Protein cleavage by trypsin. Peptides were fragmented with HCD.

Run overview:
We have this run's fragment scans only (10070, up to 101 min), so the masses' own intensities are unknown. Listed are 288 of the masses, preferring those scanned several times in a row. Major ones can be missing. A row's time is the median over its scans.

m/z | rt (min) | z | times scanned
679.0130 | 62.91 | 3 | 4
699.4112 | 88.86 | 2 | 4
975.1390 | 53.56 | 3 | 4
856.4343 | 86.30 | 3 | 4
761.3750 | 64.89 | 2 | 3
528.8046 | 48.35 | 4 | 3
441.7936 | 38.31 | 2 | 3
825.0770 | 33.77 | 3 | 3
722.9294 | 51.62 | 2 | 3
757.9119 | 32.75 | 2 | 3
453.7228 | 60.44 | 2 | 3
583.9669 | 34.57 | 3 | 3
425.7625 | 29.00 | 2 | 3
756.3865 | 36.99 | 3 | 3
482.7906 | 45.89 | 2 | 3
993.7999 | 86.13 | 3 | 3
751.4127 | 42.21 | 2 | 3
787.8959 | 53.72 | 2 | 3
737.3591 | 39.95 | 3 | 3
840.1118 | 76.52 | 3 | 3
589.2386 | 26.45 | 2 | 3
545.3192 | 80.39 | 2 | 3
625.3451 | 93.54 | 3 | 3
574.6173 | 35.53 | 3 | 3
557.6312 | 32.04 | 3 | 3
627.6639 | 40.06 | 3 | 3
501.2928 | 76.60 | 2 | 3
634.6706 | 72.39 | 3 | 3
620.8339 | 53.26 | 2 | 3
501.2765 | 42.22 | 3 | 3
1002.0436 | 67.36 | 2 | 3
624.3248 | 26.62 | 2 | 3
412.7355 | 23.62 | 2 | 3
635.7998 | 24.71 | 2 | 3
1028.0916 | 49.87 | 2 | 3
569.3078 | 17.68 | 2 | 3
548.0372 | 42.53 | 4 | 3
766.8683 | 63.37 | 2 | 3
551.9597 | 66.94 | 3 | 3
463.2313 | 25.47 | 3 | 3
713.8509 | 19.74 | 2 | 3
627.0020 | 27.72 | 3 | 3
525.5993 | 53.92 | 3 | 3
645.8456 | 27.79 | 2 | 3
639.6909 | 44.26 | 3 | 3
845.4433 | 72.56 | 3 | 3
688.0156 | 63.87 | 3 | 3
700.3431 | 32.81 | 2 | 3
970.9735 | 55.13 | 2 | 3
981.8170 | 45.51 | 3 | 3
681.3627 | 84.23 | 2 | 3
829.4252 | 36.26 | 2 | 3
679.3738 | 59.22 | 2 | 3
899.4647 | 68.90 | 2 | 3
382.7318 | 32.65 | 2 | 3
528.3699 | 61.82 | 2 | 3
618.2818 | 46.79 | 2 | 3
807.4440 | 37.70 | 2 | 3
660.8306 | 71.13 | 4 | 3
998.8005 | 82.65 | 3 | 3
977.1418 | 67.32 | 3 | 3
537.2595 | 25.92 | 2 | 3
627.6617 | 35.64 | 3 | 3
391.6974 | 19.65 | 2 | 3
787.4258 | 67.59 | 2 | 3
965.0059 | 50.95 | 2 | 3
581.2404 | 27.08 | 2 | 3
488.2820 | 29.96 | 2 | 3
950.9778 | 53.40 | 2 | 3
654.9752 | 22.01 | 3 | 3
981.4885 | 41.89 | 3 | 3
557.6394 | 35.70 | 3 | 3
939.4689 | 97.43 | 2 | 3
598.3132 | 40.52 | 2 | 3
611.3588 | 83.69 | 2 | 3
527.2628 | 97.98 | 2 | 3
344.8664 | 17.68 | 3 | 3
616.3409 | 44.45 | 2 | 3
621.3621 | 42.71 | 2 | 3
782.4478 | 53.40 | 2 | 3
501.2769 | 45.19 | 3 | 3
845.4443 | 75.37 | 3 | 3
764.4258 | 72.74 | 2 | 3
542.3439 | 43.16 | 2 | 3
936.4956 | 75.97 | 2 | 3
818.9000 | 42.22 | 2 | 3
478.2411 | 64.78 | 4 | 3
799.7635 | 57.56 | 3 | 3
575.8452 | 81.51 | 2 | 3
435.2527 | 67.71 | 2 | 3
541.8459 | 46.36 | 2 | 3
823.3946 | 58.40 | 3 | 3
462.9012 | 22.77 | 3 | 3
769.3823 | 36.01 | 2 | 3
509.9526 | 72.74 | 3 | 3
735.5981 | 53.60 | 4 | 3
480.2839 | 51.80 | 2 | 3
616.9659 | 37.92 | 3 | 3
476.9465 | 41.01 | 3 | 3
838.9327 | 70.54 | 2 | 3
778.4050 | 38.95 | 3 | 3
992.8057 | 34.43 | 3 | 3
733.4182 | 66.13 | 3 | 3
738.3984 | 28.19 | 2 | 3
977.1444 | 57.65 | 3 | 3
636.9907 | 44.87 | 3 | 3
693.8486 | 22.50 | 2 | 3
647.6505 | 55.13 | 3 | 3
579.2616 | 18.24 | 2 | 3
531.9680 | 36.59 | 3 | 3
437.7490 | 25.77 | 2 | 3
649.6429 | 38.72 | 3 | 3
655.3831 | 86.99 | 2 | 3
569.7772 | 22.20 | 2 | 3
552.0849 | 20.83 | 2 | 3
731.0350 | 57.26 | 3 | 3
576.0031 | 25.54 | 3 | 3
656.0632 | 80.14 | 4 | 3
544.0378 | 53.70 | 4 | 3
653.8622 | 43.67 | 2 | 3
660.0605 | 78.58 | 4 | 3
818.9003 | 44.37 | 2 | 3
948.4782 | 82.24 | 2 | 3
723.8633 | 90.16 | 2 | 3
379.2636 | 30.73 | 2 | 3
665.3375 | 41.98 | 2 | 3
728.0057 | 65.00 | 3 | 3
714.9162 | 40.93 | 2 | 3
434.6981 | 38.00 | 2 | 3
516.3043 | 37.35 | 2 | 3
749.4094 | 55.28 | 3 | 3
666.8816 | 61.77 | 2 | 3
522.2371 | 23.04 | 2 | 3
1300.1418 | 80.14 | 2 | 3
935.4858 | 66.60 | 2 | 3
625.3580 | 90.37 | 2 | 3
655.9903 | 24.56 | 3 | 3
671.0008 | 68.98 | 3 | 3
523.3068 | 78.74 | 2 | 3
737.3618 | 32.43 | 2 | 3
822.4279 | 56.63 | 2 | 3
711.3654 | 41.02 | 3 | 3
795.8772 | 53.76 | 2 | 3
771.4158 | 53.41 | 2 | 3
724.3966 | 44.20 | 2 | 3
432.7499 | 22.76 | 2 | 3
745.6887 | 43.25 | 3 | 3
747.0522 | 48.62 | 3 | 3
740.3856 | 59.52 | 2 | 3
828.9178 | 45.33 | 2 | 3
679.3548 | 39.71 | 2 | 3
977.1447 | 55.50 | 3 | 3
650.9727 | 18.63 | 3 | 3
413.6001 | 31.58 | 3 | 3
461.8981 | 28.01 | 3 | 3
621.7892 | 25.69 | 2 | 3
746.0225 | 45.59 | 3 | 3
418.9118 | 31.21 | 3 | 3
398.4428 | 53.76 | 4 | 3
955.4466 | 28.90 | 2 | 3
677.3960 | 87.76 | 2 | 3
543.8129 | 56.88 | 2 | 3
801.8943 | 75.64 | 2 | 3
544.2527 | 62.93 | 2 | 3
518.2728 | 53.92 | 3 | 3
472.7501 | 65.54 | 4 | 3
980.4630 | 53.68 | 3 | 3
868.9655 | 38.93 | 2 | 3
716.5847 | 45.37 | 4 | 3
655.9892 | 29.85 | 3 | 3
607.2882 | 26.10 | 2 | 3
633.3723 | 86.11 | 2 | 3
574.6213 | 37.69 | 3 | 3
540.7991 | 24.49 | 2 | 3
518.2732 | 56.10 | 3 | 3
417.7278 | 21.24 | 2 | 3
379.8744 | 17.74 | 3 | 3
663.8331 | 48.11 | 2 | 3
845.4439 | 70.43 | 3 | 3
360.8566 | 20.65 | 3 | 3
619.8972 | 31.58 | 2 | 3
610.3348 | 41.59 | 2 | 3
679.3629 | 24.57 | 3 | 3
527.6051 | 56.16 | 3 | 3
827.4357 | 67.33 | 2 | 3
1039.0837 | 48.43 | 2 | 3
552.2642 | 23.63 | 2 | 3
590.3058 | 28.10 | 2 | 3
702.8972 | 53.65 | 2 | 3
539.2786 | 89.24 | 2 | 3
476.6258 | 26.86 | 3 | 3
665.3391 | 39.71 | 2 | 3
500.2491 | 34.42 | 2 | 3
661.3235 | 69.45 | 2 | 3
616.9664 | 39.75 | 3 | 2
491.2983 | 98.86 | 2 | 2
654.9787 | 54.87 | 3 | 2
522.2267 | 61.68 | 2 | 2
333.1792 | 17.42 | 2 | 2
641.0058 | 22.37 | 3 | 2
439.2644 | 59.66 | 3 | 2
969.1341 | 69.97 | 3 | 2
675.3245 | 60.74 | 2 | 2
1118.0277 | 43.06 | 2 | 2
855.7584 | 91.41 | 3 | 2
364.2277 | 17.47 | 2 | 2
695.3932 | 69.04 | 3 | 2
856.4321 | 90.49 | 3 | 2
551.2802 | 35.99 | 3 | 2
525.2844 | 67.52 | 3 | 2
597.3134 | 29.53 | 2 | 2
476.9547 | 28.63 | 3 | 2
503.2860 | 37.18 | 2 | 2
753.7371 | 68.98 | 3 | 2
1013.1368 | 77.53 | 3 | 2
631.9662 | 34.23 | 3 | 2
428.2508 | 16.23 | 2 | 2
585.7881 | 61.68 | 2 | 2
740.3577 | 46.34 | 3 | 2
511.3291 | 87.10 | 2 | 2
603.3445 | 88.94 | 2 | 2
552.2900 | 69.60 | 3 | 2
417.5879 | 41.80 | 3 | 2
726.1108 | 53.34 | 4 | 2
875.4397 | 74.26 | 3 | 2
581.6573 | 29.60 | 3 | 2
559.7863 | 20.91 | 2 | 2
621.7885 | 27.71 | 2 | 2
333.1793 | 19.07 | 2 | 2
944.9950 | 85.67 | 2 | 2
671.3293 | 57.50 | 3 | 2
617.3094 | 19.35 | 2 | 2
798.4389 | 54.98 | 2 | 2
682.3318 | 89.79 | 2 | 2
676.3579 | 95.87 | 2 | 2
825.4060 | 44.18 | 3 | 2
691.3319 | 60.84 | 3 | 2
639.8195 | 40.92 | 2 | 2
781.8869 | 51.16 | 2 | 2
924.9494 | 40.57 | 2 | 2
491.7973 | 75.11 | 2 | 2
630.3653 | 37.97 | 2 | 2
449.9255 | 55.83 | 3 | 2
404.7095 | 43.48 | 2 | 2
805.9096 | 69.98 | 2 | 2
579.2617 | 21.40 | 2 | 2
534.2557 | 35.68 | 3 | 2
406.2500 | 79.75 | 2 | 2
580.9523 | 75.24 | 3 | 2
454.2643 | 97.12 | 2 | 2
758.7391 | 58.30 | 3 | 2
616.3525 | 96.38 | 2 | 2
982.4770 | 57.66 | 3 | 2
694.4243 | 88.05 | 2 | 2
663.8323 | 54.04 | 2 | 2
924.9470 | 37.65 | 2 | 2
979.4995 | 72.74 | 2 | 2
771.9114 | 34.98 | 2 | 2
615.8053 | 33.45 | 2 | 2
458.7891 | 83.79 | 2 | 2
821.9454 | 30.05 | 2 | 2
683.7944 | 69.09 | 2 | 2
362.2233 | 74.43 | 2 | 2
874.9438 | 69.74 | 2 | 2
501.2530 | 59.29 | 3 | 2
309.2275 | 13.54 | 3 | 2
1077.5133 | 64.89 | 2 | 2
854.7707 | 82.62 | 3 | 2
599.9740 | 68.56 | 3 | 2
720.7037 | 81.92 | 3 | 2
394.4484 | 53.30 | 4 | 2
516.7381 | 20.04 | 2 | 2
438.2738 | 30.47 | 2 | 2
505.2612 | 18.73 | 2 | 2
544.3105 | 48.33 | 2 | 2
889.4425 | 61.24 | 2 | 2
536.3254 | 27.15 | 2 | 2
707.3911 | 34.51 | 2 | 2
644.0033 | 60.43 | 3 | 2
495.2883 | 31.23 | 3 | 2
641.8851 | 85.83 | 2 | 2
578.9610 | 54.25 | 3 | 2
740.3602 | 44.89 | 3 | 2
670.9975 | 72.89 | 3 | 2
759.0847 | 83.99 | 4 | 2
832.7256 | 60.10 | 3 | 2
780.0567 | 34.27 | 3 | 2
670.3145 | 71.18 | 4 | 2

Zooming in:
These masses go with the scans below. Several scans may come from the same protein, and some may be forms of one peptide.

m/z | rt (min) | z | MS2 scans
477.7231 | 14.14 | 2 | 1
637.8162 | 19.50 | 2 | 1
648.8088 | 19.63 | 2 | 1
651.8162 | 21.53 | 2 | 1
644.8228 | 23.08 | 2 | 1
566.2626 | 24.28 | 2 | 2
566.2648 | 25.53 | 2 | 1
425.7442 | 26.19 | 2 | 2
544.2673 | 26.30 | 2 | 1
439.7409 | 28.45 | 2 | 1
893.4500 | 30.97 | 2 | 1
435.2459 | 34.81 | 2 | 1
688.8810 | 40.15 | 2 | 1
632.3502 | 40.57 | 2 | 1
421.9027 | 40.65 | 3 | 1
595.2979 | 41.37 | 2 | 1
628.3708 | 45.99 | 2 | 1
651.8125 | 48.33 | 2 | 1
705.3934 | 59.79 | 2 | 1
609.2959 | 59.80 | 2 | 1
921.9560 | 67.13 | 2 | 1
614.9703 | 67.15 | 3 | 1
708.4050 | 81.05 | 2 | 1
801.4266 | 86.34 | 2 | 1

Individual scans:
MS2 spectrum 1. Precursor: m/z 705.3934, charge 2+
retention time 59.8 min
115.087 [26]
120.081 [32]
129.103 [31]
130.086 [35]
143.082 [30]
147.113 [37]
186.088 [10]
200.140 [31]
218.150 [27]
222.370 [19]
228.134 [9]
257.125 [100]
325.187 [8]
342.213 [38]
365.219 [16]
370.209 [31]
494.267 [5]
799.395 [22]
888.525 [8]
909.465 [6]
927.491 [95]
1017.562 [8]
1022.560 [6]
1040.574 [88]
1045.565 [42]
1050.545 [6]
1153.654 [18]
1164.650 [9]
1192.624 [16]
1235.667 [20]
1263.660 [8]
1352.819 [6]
Top hit: AANIIGIQIEFAK + a sodium ion in place of a proton (+21.982 Da) (site open)
Assignment confidence: 0.90
Other possibilities: n/a
Identified fragments:
115.087 a2
120.081 F immonium
129.103 y1-H2O
130.086 y1-NH3
143.082 b2
147.113 y1
186.088 AN internal
200.140 y2-H2O
218.150 y2
228.134 NI internal
257.125 b3
342.213 a4
365.219 y3
370.209 b4
927.491 y8
1022.560 y9-H2O
1040.574 y9
1045.565 b10
1153.654 y10
1192.624 b11
1263.660 b12

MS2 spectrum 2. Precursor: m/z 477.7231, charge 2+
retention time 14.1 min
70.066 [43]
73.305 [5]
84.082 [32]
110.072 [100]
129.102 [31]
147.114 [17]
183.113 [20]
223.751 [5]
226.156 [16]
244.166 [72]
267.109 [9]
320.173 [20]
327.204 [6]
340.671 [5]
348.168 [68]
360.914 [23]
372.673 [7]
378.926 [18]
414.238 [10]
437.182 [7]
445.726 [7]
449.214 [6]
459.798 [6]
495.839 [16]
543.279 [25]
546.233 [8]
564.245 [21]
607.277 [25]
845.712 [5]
Top hit: [Gln->pyro-Glu]-QVHESM[Oxidation]PK
Assignment confidence: 0.99
Other possibilities: n/a
Identified fragments:
70.066 P immonium
84.082 K-NH3 immonium
110.072 H immonium
129.102 y1-H2O
147.114 y1
183.113 a2
226.156 y2-H2O
244.166 y2
267.109 HE internal
320.173 a3
327.204 y3-CH4SO
340.671 y6-CH4SO^2+
348.168 b3
372.673 y6^2+
414.238 y4-CH4SO
445.726 precursor-CH4SO^2+
543.279 y5-CH4SO
546.233 b5-H2O
564.245 b5
607.277 y5

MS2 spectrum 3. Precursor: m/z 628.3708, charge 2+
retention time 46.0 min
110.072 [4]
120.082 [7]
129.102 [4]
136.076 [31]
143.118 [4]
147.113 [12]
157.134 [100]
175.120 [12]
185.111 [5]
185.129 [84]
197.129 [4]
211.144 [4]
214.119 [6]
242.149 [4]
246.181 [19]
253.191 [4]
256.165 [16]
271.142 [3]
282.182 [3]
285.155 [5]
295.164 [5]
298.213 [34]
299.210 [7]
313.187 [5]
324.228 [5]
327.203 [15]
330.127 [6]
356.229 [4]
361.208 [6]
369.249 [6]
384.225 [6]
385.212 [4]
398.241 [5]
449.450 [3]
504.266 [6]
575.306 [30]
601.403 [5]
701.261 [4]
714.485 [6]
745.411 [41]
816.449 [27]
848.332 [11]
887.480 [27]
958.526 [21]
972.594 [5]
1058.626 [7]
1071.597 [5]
Top hit: AILAAAGIAE[Methyl]DVK
Assignment confidence: 0.90
Other possibilities: n/a
Identified fragments:
129.102 y1-H2O
147.113 y1
157.134 a2
185.129 b2
214.119 AAA internal
242.149 AGI internal
246.181 y2
256.165 LAA internal
271.142 AAAG internal
298.213 b3
313.187 AAGI internal
327.203 LAAA internal
330.127 AE[Methyl]D internal
361.208 y3
369.249 b4
504.266 y4
575.306 y5
745.411 y7
816.449 y8
887.480 y9
958.526 y10
1071.597 y11

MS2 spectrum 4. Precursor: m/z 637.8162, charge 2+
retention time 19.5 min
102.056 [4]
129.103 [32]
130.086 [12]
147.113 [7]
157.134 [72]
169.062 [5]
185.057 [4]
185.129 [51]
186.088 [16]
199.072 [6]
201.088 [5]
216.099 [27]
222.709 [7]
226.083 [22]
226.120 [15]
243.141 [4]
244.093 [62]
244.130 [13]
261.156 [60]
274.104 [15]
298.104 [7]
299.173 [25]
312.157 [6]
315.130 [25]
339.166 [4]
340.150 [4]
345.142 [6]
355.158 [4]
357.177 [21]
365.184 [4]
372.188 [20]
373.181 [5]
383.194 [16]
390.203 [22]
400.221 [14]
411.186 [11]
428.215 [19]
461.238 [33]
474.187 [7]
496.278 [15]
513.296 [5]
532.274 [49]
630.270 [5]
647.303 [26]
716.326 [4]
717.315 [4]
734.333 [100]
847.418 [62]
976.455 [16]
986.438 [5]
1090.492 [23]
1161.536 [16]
Top hit: LANELTDAADNK
Assignment confidence: 0.99
Other possibilities: n/a
Identified fragments:
102.056 E immonium
129.103 y1-H2O
130.086 y1-NH3
147.113 y1
157.134 a2
185.129 b2
186.088 AN internal
216.099 NE-CO internal
226.083 NE-H2O internal
244.093 NE internal
244.130 y2-NH3
261.156 y2
299.173 b3
315.130 ANE internal
339.166 NEL-H2O internal
357.177 NEL internal
400.221 a4
411.186 b4-NH3
428.215 b4
716.326 y7-H2O
734.333 y7
847.418 y8
976.455 y9
1161.536 y11

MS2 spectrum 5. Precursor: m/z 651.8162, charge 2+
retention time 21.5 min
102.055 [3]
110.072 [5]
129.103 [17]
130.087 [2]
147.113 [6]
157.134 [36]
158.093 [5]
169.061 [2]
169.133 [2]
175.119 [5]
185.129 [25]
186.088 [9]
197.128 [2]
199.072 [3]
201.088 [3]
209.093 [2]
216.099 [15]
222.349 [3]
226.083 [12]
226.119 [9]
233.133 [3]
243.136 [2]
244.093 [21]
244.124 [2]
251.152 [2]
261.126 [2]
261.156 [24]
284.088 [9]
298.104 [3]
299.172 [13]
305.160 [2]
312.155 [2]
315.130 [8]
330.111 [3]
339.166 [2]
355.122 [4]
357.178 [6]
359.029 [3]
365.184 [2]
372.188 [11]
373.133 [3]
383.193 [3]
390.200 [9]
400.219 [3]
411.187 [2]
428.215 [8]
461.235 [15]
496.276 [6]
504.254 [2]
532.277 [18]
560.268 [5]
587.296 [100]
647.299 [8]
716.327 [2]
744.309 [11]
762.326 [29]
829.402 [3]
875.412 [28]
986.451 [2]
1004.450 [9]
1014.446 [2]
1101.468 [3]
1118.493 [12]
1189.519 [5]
Compared with scan 4, this peptide measures about 28.00 Da heavier. The peaks in common include that scan's b2, b3, b4, y1 and y2. Shifted by that mass: that scan's y7 to 762.326, y8 to 875.412, y9 to 1004.450, y11 to 1189.519.
Top hit: LANELT[Formyl]DAADNK
Assignment confidence: 0.80
Other possibilities: n/a
Identified fragments:
102.055 E immonium
129.103 y1-H2O
130.087 y1-NH3
147.113 y1
157.134 a2
185.129 b2
261.156 y2
299.172 b3
315.130 ANE internal
339.166 NEL-H2O internal
357.178 NEL internal
373.133 DAAD internal
400.219 a4
411.187 b4-NH3
428.215 b4
744.309 y7-H2O
762.326 y7
875.412 y8
986.451 y9-H2O
1004.450 y9
1101.468 y10-NH3
1118.493 y10
1189.519 y11

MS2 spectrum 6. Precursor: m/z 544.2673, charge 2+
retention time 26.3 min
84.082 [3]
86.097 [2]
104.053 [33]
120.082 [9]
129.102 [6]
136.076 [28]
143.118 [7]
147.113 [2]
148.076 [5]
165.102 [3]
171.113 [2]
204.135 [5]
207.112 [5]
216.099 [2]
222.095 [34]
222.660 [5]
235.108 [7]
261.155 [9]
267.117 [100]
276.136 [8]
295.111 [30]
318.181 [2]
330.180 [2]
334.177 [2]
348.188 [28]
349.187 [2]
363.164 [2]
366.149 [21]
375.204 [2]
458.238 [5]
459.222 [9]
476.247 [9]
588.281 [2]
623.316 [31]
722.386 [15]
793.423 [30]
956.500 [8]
Top hit: MYAVFQSGGK
Assignment confidence: 0.99
Other possibilities: n/a
Identified fragments:
84.082 K-NH3 immonium
104.053 M immonium
120.082 F immonium
129.102 y1-H2O
136.076 Y immonium
143.118 AV-CO internal
147.113 y1
171.113 AV internal
204.135 y2
207.112 YA-CO internal
216.099 QS internal
235.108 YA internal
261.155 y3
267.117 a2
276.136 FQ internal
295.111 b2
318.181 AVF internal
330.180 y4-H2O
334.177 YAV internal
348.188 y4
366.149 b3
375.204 VFQ internal
458.238 y5-H2O
459.222 y5-NH3
476.247 y5
623.316 y6
722.386 y7
793.423 y8

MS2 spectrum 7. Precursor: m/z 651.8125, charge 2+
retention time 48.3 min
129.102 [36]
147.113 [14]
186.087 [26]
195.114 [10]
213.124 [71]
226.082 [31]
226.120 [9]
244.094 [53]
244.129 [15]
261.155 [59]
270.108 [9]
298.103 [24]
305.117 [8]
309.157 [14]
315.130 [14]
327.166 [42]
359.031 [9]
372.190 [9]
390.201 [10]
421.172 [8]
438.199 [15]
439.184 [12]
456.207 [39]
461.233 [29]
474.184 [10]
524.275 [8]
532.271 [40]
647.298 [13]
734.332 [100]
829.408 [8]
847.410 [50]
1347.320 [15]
Against scan 4, the neutral mass is about 27.99 Da heavier. Recurring here: scan 4's y1, y2, y7 and y8. Moved by the same mass: that scan's b2 to 213.124, b3 to 327.166, b4 to 456.207.
Top hit: [Formyl]-LANELTDAADNK
Assignment confidence: 0.85
Other possibilities: n/a
Identified fragments:
129.102 y1-H2O
147.113 y1
186.087 AN internal
195.114 b2-H2O
213.124 b2
226.082 NE-H2O internal
244.094 NE internal
244.129 y2-NH3
261.155 y2
309.157 b3-H2O
315.130 ANE internal
327.166 b3
438.199 b4-H2O
439.184 b4-NH3
456.207 b4
734.332 y7
829.408 y8-H2O
847.410 y8

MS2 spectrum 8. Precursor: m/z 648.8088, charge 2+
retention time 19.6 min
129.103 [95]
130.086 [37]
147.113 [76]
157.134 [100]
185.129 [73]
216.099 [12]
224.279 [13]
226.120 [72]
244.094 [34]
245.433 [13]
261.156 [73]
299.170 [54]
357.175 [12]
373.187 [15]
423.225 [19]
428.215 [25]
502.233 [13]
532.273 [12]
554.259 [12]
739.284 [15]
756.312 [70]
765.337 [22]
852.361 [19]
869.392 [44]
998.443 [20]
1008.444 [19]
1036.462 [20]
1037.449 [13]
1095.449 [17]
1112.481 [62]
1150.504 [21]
Relative to scan 4, the neutral mass is about 21.99 Da heavier. Recurring here: that scan's b2, b3, b4, y1 and y2. Moved by the same mass: scan 4's y7 to 756.312, y8 to 869.392, y9 to 998.443.
Top hit: LANELTDAADNK with a sodium ion in place of a proton (+21.982 Da); the site is not settled
Assignment confidence: 0.90
Other possibilities: n/a
Identified fragments:
129.103 y1-H2O
130.086 y1-NH3
147.113 y1
157.134 a2
185.129 b2
216.099 NE-CO internal
244.094 NE internal
261.156 y2
299.170 b3
357.175 NEL internal
428.215 b4
739.284 y7-NH3
756.312 y7
852.361 y8-NH3
869.392 y8
998.443 y9
1036.462 b10
1095.449 y10-NH3
1112.481 y10
1150.504 b11

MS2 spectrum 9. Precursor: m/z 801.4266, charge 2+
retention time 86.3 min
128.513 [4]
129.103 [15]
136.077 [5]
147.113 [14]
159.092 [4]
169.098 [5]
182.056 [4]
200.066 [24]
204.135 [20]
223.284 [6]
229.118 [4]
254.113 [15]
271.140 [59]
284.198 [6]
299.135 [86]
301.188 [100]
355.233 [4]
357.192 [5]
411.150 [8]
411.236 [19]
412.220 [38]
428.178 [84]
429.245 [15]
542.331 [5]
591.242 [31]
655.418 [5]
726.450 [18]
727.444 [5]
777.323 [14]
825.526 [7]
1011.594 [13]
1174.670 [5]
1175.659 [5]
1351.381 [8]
Top hit: [Formyl]-GNVEYWVALIQPGK
Assignment confidence: 0.90
Other possibilities: n/a
Identified fragments:
129.103 y1-H2O
136.077 Y immonium
147.113 y1
159.092 W immonium
182.056 b2-H2O
200.066 b2
204.135 y2
229.118 VE internal
271.140 a3
284.198 VAL internal
299.135 b3
301.188 y3
355.233 LIQ internal
357.192 WVA internal
411.150 b4-NH3
411.236 y4-H2O
412.220 y4-NH3
428.178 b4
429.245 y4
542.331 y5
591.242 b5
655.418 y6
726.450 y7
777.323 b6
825.526 y8
1011.594 y9
1174.670 y10

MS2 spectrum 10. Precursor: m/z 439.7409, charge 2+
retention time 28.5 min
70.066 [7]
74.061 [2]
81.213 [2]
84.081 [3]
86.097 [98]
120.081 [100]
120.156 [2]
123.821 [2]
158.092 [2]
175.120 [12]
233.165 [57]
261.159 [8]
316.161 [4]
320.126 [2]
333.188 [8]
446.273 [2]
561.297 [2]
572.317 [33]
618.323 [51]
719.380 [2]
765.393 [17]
Top hit: LFGS[Formyl]IGTR
Assignment confidence: 0.90
Other possibilities: n/a
Identified fragments:
74.061 T immonium
86.097 L/I immonium
120.081 F immonium
158.092 y1-NH3
175.120 y1
233.165 a2
261.159 b2
316.161 y3-NH3
320.126 FGS[Formyl] internal
333.188 y3
446.273 y4
561.297 y5
618.323 y6
765.393 y7

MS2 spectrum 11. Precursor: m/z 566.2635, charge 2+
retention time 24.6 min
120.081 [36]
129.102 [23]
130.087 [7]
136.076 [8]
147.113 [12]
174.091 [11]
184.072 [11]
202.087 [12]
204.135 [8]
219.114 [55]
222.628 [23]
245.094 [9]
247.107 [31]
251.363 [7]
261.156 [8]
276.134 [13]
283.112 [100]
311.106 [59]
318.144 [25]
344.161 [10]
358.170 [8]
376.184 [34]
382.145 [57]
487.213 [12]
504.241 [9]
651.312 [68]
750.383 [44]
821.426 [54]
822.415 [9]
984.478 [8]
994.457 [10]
Compared with scan 6, this peptide measures about 43.99 Da heavier. Recurring here: that scan's y1, y2 and y3.
Top hit: M[Oxidation]YAVFQS[Formyl]GGK
Assignment confidence: 0.90
Other possibilities: n/a
Identified fragments:
120.081 F immonium
129.102 y1-H2O
130.087 y1-NH3
136.076 Y immonium
147.113 y1
204.135 y2
247.107 b2-CH4SO
261.156 y3
276.134 FQ internal
283.112 a2
311.106 b2
318.144 b3-CH4SO
358.170 y4-H2O
376.184 y4
382.145 b3
487.213 y5-NH3
504.241 y5
651.312 y6
750.383 y7
821.426 y8
984.478 y9

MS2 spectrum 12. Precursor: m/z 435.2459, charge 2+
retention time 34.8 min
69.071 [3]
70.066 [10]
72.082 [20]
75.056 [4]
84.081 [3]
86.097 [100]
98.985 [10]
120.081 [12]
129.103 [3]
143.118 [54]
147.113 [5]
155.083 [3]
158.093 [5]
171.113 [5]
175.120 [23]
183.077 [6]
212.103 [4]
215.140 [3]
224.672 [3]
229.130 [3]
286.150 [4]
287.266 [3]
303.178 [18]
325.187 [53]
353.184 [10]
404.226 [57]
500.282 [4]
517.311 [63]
Top hit: [Gln->pyro-Glu]-QAGIITGAR
Assignment confidence: 0.99
Other possibilities: n/a
Identified fragments:
86.097 L/I immonium
143.118 GI-CO internal
155.083 a2
158.093 y1-NH3
171.113 GI internal
175.120 y1
183.077 b2
212.103 a3
215.140 IT internal
229.130 y2-NH3
286.150 y3-NH3
303.178 y3
325.187 a4
353.184 b4
404.226 y4
500.282 y5-NH3
517.311 y5

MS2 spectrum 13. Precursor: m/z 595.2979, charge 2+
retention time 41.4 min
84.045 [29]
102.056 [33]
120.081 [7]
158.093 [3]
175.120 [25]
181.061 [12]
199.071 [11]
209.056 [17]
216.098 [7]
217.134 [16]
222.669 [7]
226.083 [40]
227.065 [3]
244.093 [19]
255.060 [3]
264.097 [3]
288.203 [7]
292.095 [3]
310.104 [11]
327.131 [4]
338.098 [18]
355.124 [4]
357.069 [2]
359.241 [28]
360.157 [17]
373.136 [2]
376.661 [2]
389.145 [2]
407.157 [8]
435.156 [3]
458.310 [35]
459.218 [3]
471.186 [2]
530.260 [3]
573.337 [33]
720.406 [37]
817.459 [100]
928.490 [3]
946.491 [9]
Top hit: ENEPFDVALR
Assignment confidence: 0.99
Other possibilities: n/a
Identified fragments:
84.045 E-H2O immonium
102.056 a1
120.081 F immonium
158.093 y1-NH3
175.120 y1
216.098 a2
226.083 b2-H2O
227.065 b2-NH3
244.093 b2
288.203 y2
355.124 b3-H2O
359.241 y3
360.157 PFD internal
373.136 b3
458.310 y4
530.260 PFDVA internal
573.337 y5
720.406 y6
817.459 y7
928.490 y8-H2O

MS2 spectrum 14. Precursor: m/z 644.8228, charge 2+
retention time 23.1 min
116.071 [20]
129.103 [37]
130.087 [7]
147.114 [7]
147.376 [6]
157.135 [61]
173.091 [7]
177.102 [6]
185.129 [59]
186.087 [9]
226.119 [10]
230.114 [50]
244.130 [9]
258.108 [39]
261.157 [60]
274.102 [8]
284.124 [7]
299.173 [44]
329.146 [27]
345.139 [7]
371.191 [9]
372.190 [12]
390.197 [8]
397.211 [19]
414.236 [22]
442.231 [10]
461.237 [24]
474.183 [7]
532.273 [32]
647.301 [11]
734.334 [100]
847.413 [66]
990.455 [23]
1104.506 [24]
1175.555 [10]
Top hit: no peptide assigned

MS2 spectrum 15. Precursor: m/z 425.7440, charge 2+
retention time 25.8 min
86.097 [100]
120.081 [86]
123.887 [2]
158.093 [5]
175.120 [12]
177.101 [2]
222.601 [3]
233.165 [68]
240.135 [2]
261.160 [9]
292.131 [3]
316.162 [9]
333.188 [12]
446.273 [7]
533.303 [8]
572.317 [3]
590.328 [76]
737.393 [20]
Against scan 10, the neutral mass is about 27.99 Da lighter. Shared peaks include scan 10's b2, y1, y3 and y4. Moved by the same mass: scan 10's y5 to 533.303, y6 to 590.328, y7 to 737.393.
Top hit: LFGSIGTR
Assignment confidence: 0.99
Other possibilities: n/a
Identified fragments:
86.097 L/I immonium
120.081 F immonium
158.093 y1-NH3
175.120 y1
233.165 a2
261.160 b2
292.131 FGS internal
316.162 y3-NH3
333.188 y3
446.273 y4
533.303 y5
572.317 y6-H2O
590.328 y6
737.393 y7

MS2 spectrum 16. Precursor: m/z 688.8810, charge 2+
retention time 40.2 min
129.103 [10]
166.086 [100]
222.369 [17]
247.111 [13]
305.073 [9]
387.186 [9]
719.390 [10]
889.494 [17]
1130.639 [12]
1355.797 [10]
Top hit: VM[Oxidation]AGLGIAVVS[Formyl]TSK
Assignment confidence: 0.15
Other possibilities: VM[Oxidation]AGLGIAVVSTS[Formyl]K [0.15]; VM[Oxidation]AGLGIAVVST[Formyl]SK [0.10]
The peaks do not settle the modification site.
Identified fragments, taking the likeliest candidate:
129.103 y1-H2O
247.111 b2
719.390 y7
889.494 y9
1130.639 y12

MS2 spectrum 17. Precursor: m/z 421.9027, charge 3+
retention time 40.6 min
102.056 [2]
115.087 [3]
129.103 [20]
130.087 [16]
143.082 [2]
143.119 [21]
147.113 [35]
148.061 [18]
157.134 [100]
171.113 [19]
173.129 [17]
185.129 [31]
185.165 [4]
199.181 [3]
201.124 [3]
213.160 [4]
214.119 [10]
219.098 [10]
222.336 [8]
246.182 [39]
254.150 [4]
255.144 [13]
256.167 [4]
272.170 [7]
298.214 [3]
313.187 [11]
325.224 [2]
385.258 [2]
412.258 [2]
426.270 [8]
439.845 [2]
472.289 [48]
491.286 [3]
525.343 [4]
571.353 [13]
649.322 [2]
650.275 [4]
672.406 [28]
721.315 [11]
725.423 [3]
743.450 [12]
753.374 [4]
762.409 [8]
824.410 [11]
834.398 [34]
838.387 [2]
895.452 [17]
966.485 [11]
Relative to scan 3, the neutral mass is about 7.96 Da heavier. Shared peaks include scan 3's b2, b3, y1 and y2. Moved by the same mass: that scan's y7 to 753.374, y8 to 824.410, y9 to 895.452, y10 to 966.485.
Top hit: AILAAAGIAEDVK, carrying a sodium ion in place of a proton (+21.982 Da) at an undetermined site
Assignment confidence: 0.90
Other possibilities: n/a
Identified fragments:
115.087 AA-CO internal
129.103 y1-H2O
130.087 y1-NH3
143.082 AA internal
143.119 GI-CO internal
147.113 y1
157.134 a2
171.113 GI internal
185.129 b2
214.119 AAA internal
246.182 y2
256.167 LAA internal
298.214 b3
313.187 AAGI internal
753.374 y7
824.410 y8
895.452 y9
966.485 y10

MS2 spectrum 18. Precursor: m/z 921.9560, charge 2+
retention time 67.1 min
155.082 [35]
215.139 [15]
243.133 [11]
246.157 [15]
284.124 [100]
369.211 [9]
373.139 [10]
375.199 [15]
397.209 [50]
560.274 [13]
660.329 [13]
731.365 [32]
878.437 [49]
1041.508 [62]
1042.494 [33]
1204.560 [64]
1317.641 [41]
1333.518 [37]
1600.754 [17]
Top hit: LEPGELYYFAGIDEAR
Assignment confidence: 0.99
Other possibilities: n/a
Identified fragments:
155.082 PG internal
215.139 a2
243.133 b2
246.157 y2
284.124 EPG internal
369.211 a4
375.199 y3
397.209 b4
560.274 PGELY internal
660.329 y6
731.365 y7
878.437 y8
1041.508 y9
1204.560 y10
1317.641 y11
1600.754 y14

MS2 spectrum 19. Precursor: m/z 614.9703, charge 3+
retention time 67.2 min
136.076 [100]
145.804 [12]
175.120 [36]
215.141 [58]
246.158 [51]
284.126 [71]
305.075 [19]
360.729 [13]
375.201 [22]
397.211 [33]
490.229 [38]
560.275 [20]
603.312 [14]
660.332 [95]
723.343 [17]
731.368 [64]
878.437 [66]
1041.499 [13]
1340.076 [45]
Same neutral mass as scan 18, in a different charge state and at about the same time. Recurring here: scan 18's b4, y2, y3, y6, y7, y8 and y9.
Top hit: LEPGELYYFAGIDEAR
Assignment confidence: 0.99
Other possibilities: n/a
Identified fragments:
136.076 Y immonium
175.120 y1
215.141 a2
246.158 y2
284.126 EPG internal
375.201 y3
397.211 b4
490.229 y4
560.275 PGELY internal
603.312 y5
660.332 y6
723.343 PGELYY internal
731.368 y7
878.437 y8
1041.499 y9

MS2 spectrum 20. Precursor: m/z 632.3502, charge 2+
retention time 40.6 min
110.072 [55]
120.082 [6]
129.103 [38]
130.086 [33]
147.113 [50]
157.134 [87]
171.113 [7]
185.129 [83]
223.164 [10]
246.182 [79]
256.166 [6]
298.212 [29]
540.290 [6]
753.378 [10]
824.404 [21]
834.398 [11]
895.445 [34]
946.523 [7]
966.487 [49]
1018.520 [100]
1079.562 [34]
The same neutral mass as scan 17, in a different charge state and at about the same time. Shared peaks include scan 17's b2, b3, y1, y2, y7, y8, y9 and y10.
Top hit: AILAAAGIAEDVK and a sodium ion in place of a proton (+21.982 Da), position not fixed by the fragments
Assignment confidence: 0.90
Other possibilities: n/a
Identified fragments:
129.103 y1-H2O
130.086 y1-NH3
147.113 y1
157.134 a2
171.113 GI internal
185.129 b2
246.182 y2
256.166 LAA internal
298.212 b3
540.290 y11^2+
753.378 y7
824.404 y8
895.445 y9
966.487 y10
1018.520 b11
1079.562 y11

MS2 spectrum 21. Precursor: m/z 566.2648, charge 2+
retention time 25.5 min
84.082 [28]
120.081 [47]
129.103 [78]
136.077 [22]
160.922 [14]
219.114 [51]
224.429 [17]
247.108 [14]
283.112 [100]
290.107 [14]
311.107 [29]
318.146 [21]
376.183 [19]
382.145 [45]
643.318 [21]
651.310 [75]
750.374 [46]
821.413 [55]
Top hit: M[Oxidation]YAVFQS[Formyl]GGK
Assignment confidence: 0.40
Other possibilities: n/a
Identified fragments:
84.082 K-NH3 immonium
120.081 F immonium
129.103 y1-H2O
136.077 Y immonium
247.108 b2-CH4SO
283.112 a2
311.107 b2
318.146 b3-CH4SO
376.183 y4
382.145 b3
651.310 y6
750.374 y7
821.413 y8

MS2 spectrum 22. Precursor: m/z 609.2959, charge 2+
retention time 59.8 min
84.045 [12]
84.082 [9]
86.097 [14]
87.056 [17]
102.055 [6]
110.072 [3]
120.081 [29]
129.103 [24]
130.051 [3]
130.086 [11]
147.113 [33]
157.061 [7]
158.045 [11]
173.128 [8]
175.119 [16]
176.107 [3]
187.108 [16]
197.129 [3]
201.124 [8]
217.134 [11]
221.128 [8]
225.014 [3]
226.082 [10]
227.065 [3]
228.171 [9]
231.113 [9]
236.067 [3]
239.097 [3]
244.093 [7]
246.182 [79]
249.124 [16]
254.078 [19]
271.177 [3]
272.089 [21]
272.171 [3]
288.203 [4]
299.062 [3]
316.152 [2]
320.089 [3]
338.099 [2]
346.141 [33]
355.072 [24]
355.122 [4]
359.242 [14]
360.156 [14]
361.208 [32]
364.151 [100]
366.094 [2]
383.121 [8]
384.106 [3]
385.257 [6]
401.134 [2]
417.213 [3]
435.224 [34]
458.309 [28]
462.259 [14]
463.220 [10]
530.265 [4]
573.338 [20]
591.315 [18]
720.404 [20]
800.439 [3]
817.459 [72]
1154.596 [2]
Against scan 13, the neutral mass is about 28.00 Da heavier. The peaks in common include that scan's y1, y2, y3, y4, y5, y6 and y7. Shifted by that mass: scan 13's b2 to 272.089, b3 to 401.134.
Top hit: [Formyl]-ENEPFDVALR
Assignment confidence: 0.75
Other possibilities: n/a
Identified fragments:
84.045 E-H2O immonium
86.097 L/I immonium
87.056 N immonium
102.055 E immonium
120.081 F immonium
130.051 a1
158.045 b1
175.119 y1
244.093 a2
254.078 b2-H2O
271.177 y2-NH3
272.089 b2
288.203 y2
359.242 y3
360.156 PFD internal
383.121 b3-H2O
384.106 b3-NH3
401.134 b3
458.309 y4
530.265 PFDVA internal
573.338 y5
720.404 y6
800.439 y7-NH3
817.459 y7

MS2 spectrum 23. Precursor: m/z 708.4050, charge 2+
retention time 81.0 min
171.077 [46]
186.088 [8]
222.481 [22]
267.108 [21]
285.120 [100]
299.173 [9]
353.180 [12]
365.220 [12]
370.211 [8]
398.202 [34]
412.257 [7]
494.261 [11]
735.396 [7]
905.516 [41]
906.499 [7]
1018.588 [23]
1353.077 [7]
Top hit: [Formyl]-AANIIGIQIEFAK
Assignment confidence: 0.80
Other possibilities: n/a
Identified fragments:
171.077 b2
186.088 AN internal
267.108 b3-H2O
285.120 b3
299.173 ANI internal
365.220 y3
370.211 a4
398.202 b4
412.257 ANII internal
494.261 y4
735.396 y6
905.516 y8
1018.588 y9

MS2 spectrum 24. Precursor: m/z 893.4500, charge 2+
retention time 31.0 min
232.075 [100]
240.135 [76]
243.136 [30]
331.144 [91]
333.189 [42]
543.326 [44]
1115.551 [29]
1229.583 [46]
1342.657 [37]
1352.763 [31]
Top hit: AC[Carbamidomethyl]VILNNNSEQPIGTR
Assignment confidence: 0.90
Other possibilities: n/a
Identified fragments:
232.075 b2
331.144 b3
333.189 y3
543.326 y5
1115.551 y10
1229.583 y11

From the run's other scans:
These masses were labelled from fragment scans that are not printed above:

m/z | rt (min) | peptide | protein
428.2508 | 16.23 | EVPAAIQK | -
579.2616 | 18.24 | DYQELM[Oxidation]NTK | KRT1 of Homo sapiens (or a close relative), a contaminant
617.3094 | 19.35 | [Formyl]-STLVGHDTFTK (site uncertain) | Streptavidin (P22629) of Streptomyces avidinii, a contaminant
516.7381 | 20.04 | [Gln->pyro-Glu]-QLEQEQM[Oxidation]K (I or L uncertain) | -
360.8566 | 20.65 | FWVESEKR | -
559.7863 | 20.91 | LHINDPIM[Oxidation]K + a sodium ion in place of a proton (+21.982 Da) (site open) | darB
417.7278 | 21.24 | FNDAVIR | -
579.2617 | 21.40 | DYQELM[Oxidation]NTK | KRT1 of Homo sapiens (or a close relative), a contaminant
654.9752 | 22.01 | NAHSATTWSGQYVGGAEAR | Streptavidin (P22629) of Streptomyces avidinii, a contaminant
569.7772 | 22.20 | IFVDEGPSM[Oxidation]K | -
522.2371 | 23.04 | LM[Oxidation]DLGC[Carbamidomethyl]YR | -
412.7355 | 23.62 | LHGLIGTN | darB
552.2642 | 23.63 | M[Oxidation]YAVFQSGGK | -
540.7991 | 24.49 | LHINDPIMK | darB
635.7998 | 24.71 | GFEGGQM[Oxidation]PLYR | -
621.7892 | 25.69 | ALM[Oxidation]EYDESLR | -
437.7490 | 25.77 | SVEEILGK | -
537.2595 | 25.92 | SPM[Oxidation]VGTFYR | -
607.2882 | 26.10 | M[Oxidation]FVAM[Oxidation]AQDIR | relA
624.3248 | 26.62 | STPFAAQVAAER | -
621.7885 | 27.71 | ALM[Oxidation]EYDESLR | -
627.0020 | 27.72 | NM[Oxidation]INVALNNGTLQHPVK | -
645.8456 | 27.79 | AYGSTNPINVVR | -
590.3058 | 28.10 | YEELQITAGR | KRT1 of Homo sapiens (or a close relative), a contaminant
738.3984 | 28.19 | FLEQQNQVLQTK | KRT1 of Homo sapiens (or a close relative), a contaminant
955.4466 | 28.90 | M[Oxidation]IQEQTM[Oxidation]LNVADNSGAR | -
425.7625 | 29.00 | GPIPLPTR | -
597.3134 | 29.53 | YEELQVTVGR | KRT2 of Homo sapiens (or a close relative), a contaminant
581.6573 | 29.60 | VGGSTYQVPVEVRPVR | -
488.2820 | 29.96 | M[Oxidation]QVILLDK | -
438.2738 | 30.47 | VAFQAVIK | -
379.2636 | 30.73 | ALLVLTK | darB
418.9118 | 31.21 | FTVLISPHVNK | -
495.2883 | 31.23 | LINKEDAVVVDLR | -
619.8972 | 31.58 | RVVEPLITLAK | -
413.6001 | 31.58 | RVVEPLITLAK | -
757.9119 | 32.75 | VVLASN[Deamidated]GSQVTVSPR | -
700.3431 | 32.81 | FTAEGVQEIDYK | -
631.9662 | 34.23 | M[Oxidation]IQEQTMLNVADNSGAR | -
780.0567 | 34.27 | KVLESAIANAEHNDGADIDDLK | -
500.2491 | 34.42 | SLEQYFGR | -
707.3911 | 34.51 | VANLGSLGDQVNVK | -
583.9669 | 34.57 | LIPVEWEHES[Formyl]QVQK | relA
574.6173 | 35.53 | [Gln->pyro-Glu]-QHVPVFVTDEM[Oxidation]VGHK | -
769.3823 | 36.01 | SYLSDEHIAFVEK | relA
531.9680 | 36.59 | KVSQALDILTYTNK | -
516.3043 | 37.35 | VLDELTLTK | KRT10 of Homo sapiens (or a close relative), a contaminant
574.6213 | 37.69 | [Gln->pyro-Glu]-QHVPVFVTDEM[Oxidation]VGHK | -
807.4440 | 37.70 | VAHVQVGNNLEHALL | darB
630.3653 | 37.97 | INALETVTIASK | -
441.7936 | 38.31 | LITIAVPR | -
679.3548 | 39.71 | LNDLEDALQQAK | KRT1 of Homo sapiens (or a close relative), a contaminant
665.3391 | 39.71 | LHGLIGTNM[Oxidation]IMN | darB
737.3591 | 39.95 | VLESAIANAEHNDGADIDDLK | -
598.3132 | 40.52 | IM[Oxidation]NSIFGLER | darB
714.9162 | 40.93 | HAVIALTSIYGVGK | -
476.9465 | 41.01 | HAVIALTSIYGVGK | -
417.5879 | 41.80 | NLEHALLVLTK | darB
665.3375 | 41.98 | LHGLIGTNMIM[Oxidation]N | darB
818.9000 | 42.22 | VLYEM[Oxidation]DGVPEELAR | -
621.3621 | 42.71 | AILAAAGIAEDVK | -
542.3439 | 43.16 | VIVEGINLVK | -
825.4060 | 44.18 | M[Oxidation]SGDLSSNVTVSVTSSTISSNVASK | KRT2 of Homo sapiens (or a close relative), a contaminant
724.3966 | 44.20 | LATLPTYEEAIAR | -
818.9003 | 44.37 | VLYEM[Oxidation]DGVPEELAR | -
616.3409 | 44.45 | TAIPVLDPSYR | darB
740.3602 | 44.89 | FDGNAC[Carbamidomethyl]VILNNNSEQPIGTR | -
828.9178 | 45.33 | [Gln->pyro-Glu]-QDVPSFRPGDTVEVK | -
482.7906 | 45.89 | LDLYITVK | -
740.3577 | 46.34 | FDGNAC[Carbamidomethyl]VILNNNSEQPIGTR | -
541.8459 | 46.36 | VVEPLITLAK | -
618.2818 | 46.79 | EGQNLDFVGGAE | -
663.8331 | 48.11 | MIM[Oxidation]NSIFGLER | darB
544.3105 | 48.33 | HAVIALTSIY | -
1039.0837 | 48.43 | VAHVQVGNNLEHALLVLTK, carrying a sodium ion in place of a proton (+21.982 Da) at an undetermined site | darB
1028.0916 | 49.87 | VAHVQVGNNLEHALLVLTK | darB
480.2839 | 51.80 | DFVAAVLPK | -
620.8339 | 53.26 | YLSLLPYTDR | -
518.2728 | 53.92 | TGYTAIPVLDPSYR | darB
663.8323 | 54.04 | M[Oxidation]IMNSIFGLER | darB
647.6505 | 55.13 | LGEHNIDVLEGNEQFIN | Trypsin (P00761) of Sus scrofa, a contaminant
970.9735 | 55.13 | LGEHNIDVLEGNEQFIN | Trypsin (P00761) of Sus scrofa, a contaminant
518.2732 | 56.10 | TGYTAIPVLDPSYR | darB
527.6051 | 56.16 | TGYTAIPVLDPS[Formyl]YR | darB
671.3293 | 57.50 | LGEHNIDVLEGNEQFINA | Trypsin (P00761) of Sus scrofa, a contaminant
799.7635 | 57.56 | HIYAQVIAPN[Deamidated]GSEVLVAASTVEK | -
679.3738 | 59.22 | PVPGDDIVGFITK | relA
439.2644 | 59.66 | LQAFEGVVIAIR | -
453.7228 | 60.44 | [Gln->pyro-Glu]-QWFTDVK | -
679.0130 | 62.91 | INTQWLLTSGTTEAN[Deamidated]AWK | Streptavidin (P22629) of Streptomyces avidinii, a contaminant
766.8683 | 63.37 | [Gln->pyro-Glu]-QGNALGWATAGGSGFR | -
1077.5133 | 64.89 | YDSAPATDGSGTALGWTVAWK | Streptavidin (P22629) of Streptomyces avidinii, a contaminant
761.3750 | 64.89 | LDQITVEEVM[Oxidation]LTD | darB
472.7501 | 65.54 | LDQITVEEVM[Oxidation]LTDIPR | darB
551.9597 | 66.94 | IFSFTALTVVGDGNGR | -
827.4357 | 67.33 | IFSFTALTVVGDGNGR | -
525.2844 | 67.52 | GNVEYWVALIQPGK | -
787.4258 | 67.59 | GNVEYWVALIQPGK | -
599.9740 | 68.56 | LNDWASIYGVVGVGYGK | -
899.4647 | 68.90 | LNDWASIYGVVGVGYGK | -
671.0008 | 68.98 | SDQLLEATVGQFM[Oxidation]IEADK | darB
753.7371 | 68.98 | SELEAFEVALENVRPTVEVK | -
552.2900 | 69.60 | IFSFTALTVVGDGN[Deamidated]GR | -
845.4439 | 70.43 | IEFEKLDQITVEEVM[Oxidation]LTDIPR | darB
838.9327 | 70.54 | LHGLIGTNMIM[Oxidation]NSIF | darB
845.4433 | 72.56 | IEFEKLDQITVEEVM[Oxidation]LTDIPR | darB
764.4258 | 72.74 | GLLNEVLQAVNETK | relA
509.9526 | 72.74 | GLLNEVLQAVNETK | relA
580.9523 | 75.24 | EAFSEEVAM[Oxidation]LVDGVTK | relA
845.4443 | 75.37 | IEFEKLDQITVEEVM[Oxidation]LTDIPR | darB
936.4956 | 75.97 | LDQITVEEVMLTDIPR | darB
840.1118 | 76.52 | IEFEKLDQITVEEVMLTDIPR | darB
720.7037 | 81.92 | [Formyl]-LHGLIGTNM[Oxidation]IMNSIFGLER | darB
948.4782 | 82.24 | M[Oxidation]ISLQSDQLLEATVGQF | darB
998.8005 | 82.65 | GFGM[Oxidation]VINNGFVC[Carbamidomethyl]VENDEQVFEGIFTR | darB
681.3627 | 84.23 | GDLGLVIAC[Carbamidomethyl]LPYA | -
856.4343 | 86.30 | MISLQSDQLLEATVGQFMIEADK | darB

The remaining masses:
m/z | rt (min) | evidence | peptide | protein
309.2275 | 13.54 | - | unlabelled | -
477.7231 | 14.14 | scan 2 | [Gln->pyro-Glu]-QVHESM[Oxidation]PK | -
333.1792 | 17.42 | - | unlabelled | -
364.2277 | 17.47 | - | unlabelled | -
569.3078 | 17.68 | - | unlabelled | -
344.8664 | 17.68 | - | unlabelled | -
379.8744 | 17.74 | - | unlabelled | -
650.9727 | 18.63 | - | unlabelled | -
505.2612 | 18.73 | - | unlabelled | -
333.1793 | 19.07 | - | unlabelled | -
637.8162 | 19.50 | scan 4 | LANELTDAADNK | -
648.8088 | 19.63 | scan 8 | LANELTDAADNK with a sodium ion in place of a proton (+21.982 Da) (unlocalised) | -
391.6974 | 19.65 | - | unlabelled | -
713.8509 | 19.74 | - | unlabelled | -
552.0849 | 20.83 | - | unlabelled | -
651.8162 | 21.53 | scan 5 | LANELT[Formyl]DAADNK (uncertain) | -
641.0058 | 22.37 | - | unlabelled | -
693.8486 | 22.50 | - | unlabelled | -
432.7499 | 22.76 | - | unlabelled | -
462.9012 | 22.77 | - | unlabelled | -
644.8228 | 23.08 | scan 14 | unlabelled | -
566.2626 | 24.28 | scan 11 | M[Oxidation]YAVFQS[Formyl]GGK | -
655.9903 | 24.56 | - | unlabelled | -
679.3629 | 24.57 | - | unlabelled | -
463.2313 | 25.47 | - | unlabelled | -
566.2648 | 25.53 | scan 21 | M[Oxidation]YAVFQS[Formyl]GGK (only a guess) | -
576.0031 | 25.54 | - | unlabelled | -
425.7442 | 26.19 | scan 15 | LFGSIGTR | -
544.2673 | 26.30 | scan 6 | MYAVFQSGGK | -
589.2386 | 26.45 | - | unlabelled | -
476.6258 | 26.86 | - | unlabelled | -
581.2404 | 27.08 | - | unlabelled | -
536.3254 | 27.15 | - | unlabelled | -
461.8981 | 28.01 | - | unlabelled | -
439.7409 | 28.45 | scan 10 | LFGS[Formyl]IGTR | -
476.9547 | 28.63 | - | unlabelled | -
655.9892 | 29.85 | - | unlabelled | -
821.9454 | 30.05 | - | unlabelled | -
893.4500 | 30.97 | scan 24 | AC[Carbamidomethyl]VILNNNSEQPIGTR | -
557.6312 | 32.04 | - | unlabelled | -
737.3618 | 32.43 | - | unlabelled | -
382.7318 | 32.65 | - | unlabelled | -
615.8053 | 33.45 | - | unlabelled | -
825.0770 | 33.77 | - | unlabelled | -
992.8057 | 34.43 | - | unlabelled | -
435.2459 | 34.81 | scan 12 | [Gln->pyro-Glu]-QAGIITGAR | -
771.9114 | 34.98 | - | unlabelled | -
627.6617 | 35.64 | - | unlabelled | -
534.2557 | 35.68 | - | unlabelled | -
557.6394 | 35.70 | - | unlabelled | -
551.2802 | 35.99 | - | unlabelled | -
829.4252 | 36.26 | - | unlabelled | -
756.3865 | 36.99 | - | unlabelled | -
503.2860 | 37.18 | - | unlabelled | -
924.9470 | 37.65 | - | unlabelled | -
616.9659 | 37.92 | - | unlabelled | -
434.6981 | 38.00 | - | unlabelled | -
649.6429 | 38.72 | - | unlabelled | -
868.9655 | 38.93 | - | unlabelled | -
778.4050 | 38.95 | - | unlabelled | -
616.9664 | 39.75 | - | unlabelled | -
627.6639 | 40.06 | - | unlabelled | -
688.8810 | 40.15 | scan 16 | VM[Oxidation]AGLGIAVVS[Formyl]TSK (only a guess) | -
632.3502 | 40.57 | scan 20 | AILAAAGIAEDVK with a sodium ion in place of a proton (+21.982 Da); the site is not settled | -
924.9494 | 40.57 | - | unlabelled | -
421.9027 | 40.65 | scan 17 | AILAAAGIAEDVK with a sodium ion in place of a proton (+21.982 Da); the site is not settled | -
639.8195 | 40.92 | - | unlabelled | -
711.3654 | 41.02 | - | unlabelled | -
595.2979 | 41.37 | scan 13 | ENEPFDVALR | -
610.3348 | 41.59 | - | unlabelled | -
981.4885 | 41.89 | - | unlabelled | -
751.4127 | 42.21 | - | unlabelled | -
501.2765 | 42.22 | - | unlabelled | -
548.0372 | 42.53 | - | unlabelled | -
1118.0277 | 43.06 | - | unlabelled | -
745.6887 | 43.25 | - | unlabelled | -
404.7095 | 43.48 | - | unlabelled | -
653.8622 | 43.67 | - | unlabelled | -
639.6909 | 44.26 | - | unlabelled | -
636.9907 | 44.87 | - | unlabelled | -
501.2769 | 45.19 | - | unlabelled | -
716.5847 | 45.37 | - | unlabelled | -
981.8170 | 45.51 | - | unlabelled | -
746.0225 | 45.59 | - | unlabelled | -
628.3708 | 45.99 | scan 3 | AILAAAGIAE[Methyl]DVK | -
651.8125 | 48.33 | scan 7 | [Formyl]-LANELTDAADNK | -
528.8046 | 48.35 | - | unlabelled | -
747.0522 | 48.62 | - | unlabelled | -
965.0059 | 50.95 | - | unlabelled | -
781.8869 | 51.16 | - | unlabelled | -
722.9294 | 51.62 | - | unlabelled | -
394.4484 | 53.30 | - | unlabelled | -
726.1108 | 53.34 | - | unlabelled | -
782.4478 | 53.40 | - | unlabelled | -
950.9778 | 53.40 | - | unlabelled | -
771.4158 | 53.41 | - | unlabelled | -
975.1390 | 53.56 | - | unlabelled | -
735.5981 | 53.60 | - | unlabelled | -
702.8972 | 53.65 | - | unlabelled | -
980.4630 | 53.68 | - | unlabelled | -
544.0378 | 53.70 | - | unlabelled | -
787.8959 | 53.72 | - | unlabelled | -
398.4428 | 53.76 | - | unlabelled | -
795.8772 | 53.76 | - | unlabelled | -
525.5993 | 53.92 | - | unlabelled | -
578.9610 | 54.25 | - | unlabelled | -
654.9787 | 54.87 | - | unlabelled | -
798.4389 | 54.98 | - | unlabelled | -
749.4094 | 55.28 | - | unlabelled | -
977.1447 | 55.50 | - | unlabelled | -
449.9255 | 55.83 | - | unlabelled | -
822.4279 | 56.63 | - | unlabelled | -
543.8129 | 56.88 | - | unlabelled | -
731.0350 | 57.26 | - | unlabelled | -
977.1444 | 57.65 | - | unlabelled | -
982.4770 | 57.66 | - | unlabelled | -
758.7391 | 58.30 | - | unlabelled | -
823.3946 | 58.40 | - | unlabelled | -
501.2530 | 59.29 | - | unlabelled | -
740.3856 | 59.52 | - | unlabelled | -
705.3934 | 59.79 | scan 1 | AANIIGIQIEFAK with a sodium ion in place of a proton (+21.982 Da); the site is not settled | -
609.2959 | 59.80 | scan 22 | [Formyl]-ENEPFDVALR (uncertain) | -
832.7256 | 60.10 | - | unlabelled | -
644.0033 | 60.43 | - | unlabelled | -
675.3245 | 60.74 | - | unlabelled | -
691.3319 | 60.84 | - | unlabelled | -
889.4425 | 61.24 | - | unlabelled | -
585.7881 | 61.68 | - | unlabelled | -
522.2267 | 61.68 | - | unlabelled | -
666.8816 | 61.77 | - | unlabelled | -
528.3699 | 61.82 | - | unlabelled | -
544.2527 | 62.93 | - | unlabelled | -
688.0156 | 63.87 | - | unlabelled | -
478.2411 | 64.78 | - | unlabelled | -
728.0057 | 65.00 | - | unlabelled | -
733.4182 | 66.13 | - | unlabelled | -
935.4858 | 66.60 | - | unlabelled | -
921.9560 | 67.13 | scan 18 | LEPGELYYFAGIDEAR | -
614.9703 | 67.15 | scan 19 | LEPGELYYFAGIDEAR | -
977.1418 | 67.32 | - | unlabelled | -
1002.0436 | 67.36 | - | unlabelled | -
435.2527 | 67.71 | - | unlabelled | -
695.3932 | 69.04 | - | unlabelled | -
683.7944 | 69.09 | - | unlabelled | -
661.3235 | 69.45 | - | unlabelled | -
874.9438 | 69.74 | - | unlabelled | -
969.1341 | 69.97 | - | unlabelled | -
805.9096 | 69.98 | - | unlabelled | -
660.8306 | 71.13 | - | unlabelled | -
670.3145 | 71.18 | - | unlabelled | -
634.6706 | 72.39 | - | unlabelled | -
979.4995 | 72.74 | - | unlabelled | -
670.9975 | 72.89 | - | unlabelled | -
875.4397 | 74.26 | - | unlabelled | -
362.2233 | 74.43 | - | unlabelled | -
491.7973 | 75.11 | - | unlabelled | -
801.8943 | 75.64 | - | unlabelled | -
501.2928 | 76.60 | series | likely a PEG-type polymer or detergent, in a series with steps of C2H4O | -
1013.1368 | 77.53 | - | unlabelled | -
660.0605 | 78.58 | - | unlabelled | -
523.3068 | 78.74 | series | likely a PEG-type polymer or detergent, in a series with steps of C2H4O | -
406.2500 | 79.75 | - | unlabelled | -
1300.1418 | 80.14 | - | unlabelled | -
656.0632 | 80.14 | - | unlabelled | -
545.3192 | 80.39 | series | likely a PEG-type polymer or detergent, in a series with steps of C2H4O | -
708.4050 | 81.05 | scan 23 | [Formyl]-AANIIGIQIEFAK (uncertain) | -
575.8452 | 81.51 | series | likely a PEG-type polymer or detergent, in a series with steps of C2H4O | -
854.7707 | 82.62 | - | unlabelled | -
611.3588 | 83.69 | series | likely a PEG-type polymer or detergent, in a series with steps of C2H4O | -
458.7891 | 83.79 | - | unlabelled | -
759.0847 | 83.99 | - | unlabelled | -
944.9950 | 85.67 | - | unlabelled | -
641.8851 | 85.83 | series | likely a PEG-type polymer or detergent, in a series with steps of C2H4O | -
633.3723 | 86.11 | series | likely a PEG-type polymer or detergent, in a series with steps of C2H4O | -
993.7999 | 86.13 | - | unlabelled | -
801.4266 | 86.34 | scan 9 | [Formyl]-GNVEYWVALIQPGK | -
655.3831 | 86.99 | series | likely a PEG-type polymer or detergent, in a series with steps of C2H4O | -
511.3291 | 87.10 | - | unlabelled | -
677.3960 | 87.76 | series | likely a PEG-type polymer or detergent, in a series with steps of C2H4O | -
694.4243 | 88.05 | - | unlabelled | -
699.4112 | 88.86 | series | likely a PEG-type polymer or detergent, in a series with steps of C2H4O | -
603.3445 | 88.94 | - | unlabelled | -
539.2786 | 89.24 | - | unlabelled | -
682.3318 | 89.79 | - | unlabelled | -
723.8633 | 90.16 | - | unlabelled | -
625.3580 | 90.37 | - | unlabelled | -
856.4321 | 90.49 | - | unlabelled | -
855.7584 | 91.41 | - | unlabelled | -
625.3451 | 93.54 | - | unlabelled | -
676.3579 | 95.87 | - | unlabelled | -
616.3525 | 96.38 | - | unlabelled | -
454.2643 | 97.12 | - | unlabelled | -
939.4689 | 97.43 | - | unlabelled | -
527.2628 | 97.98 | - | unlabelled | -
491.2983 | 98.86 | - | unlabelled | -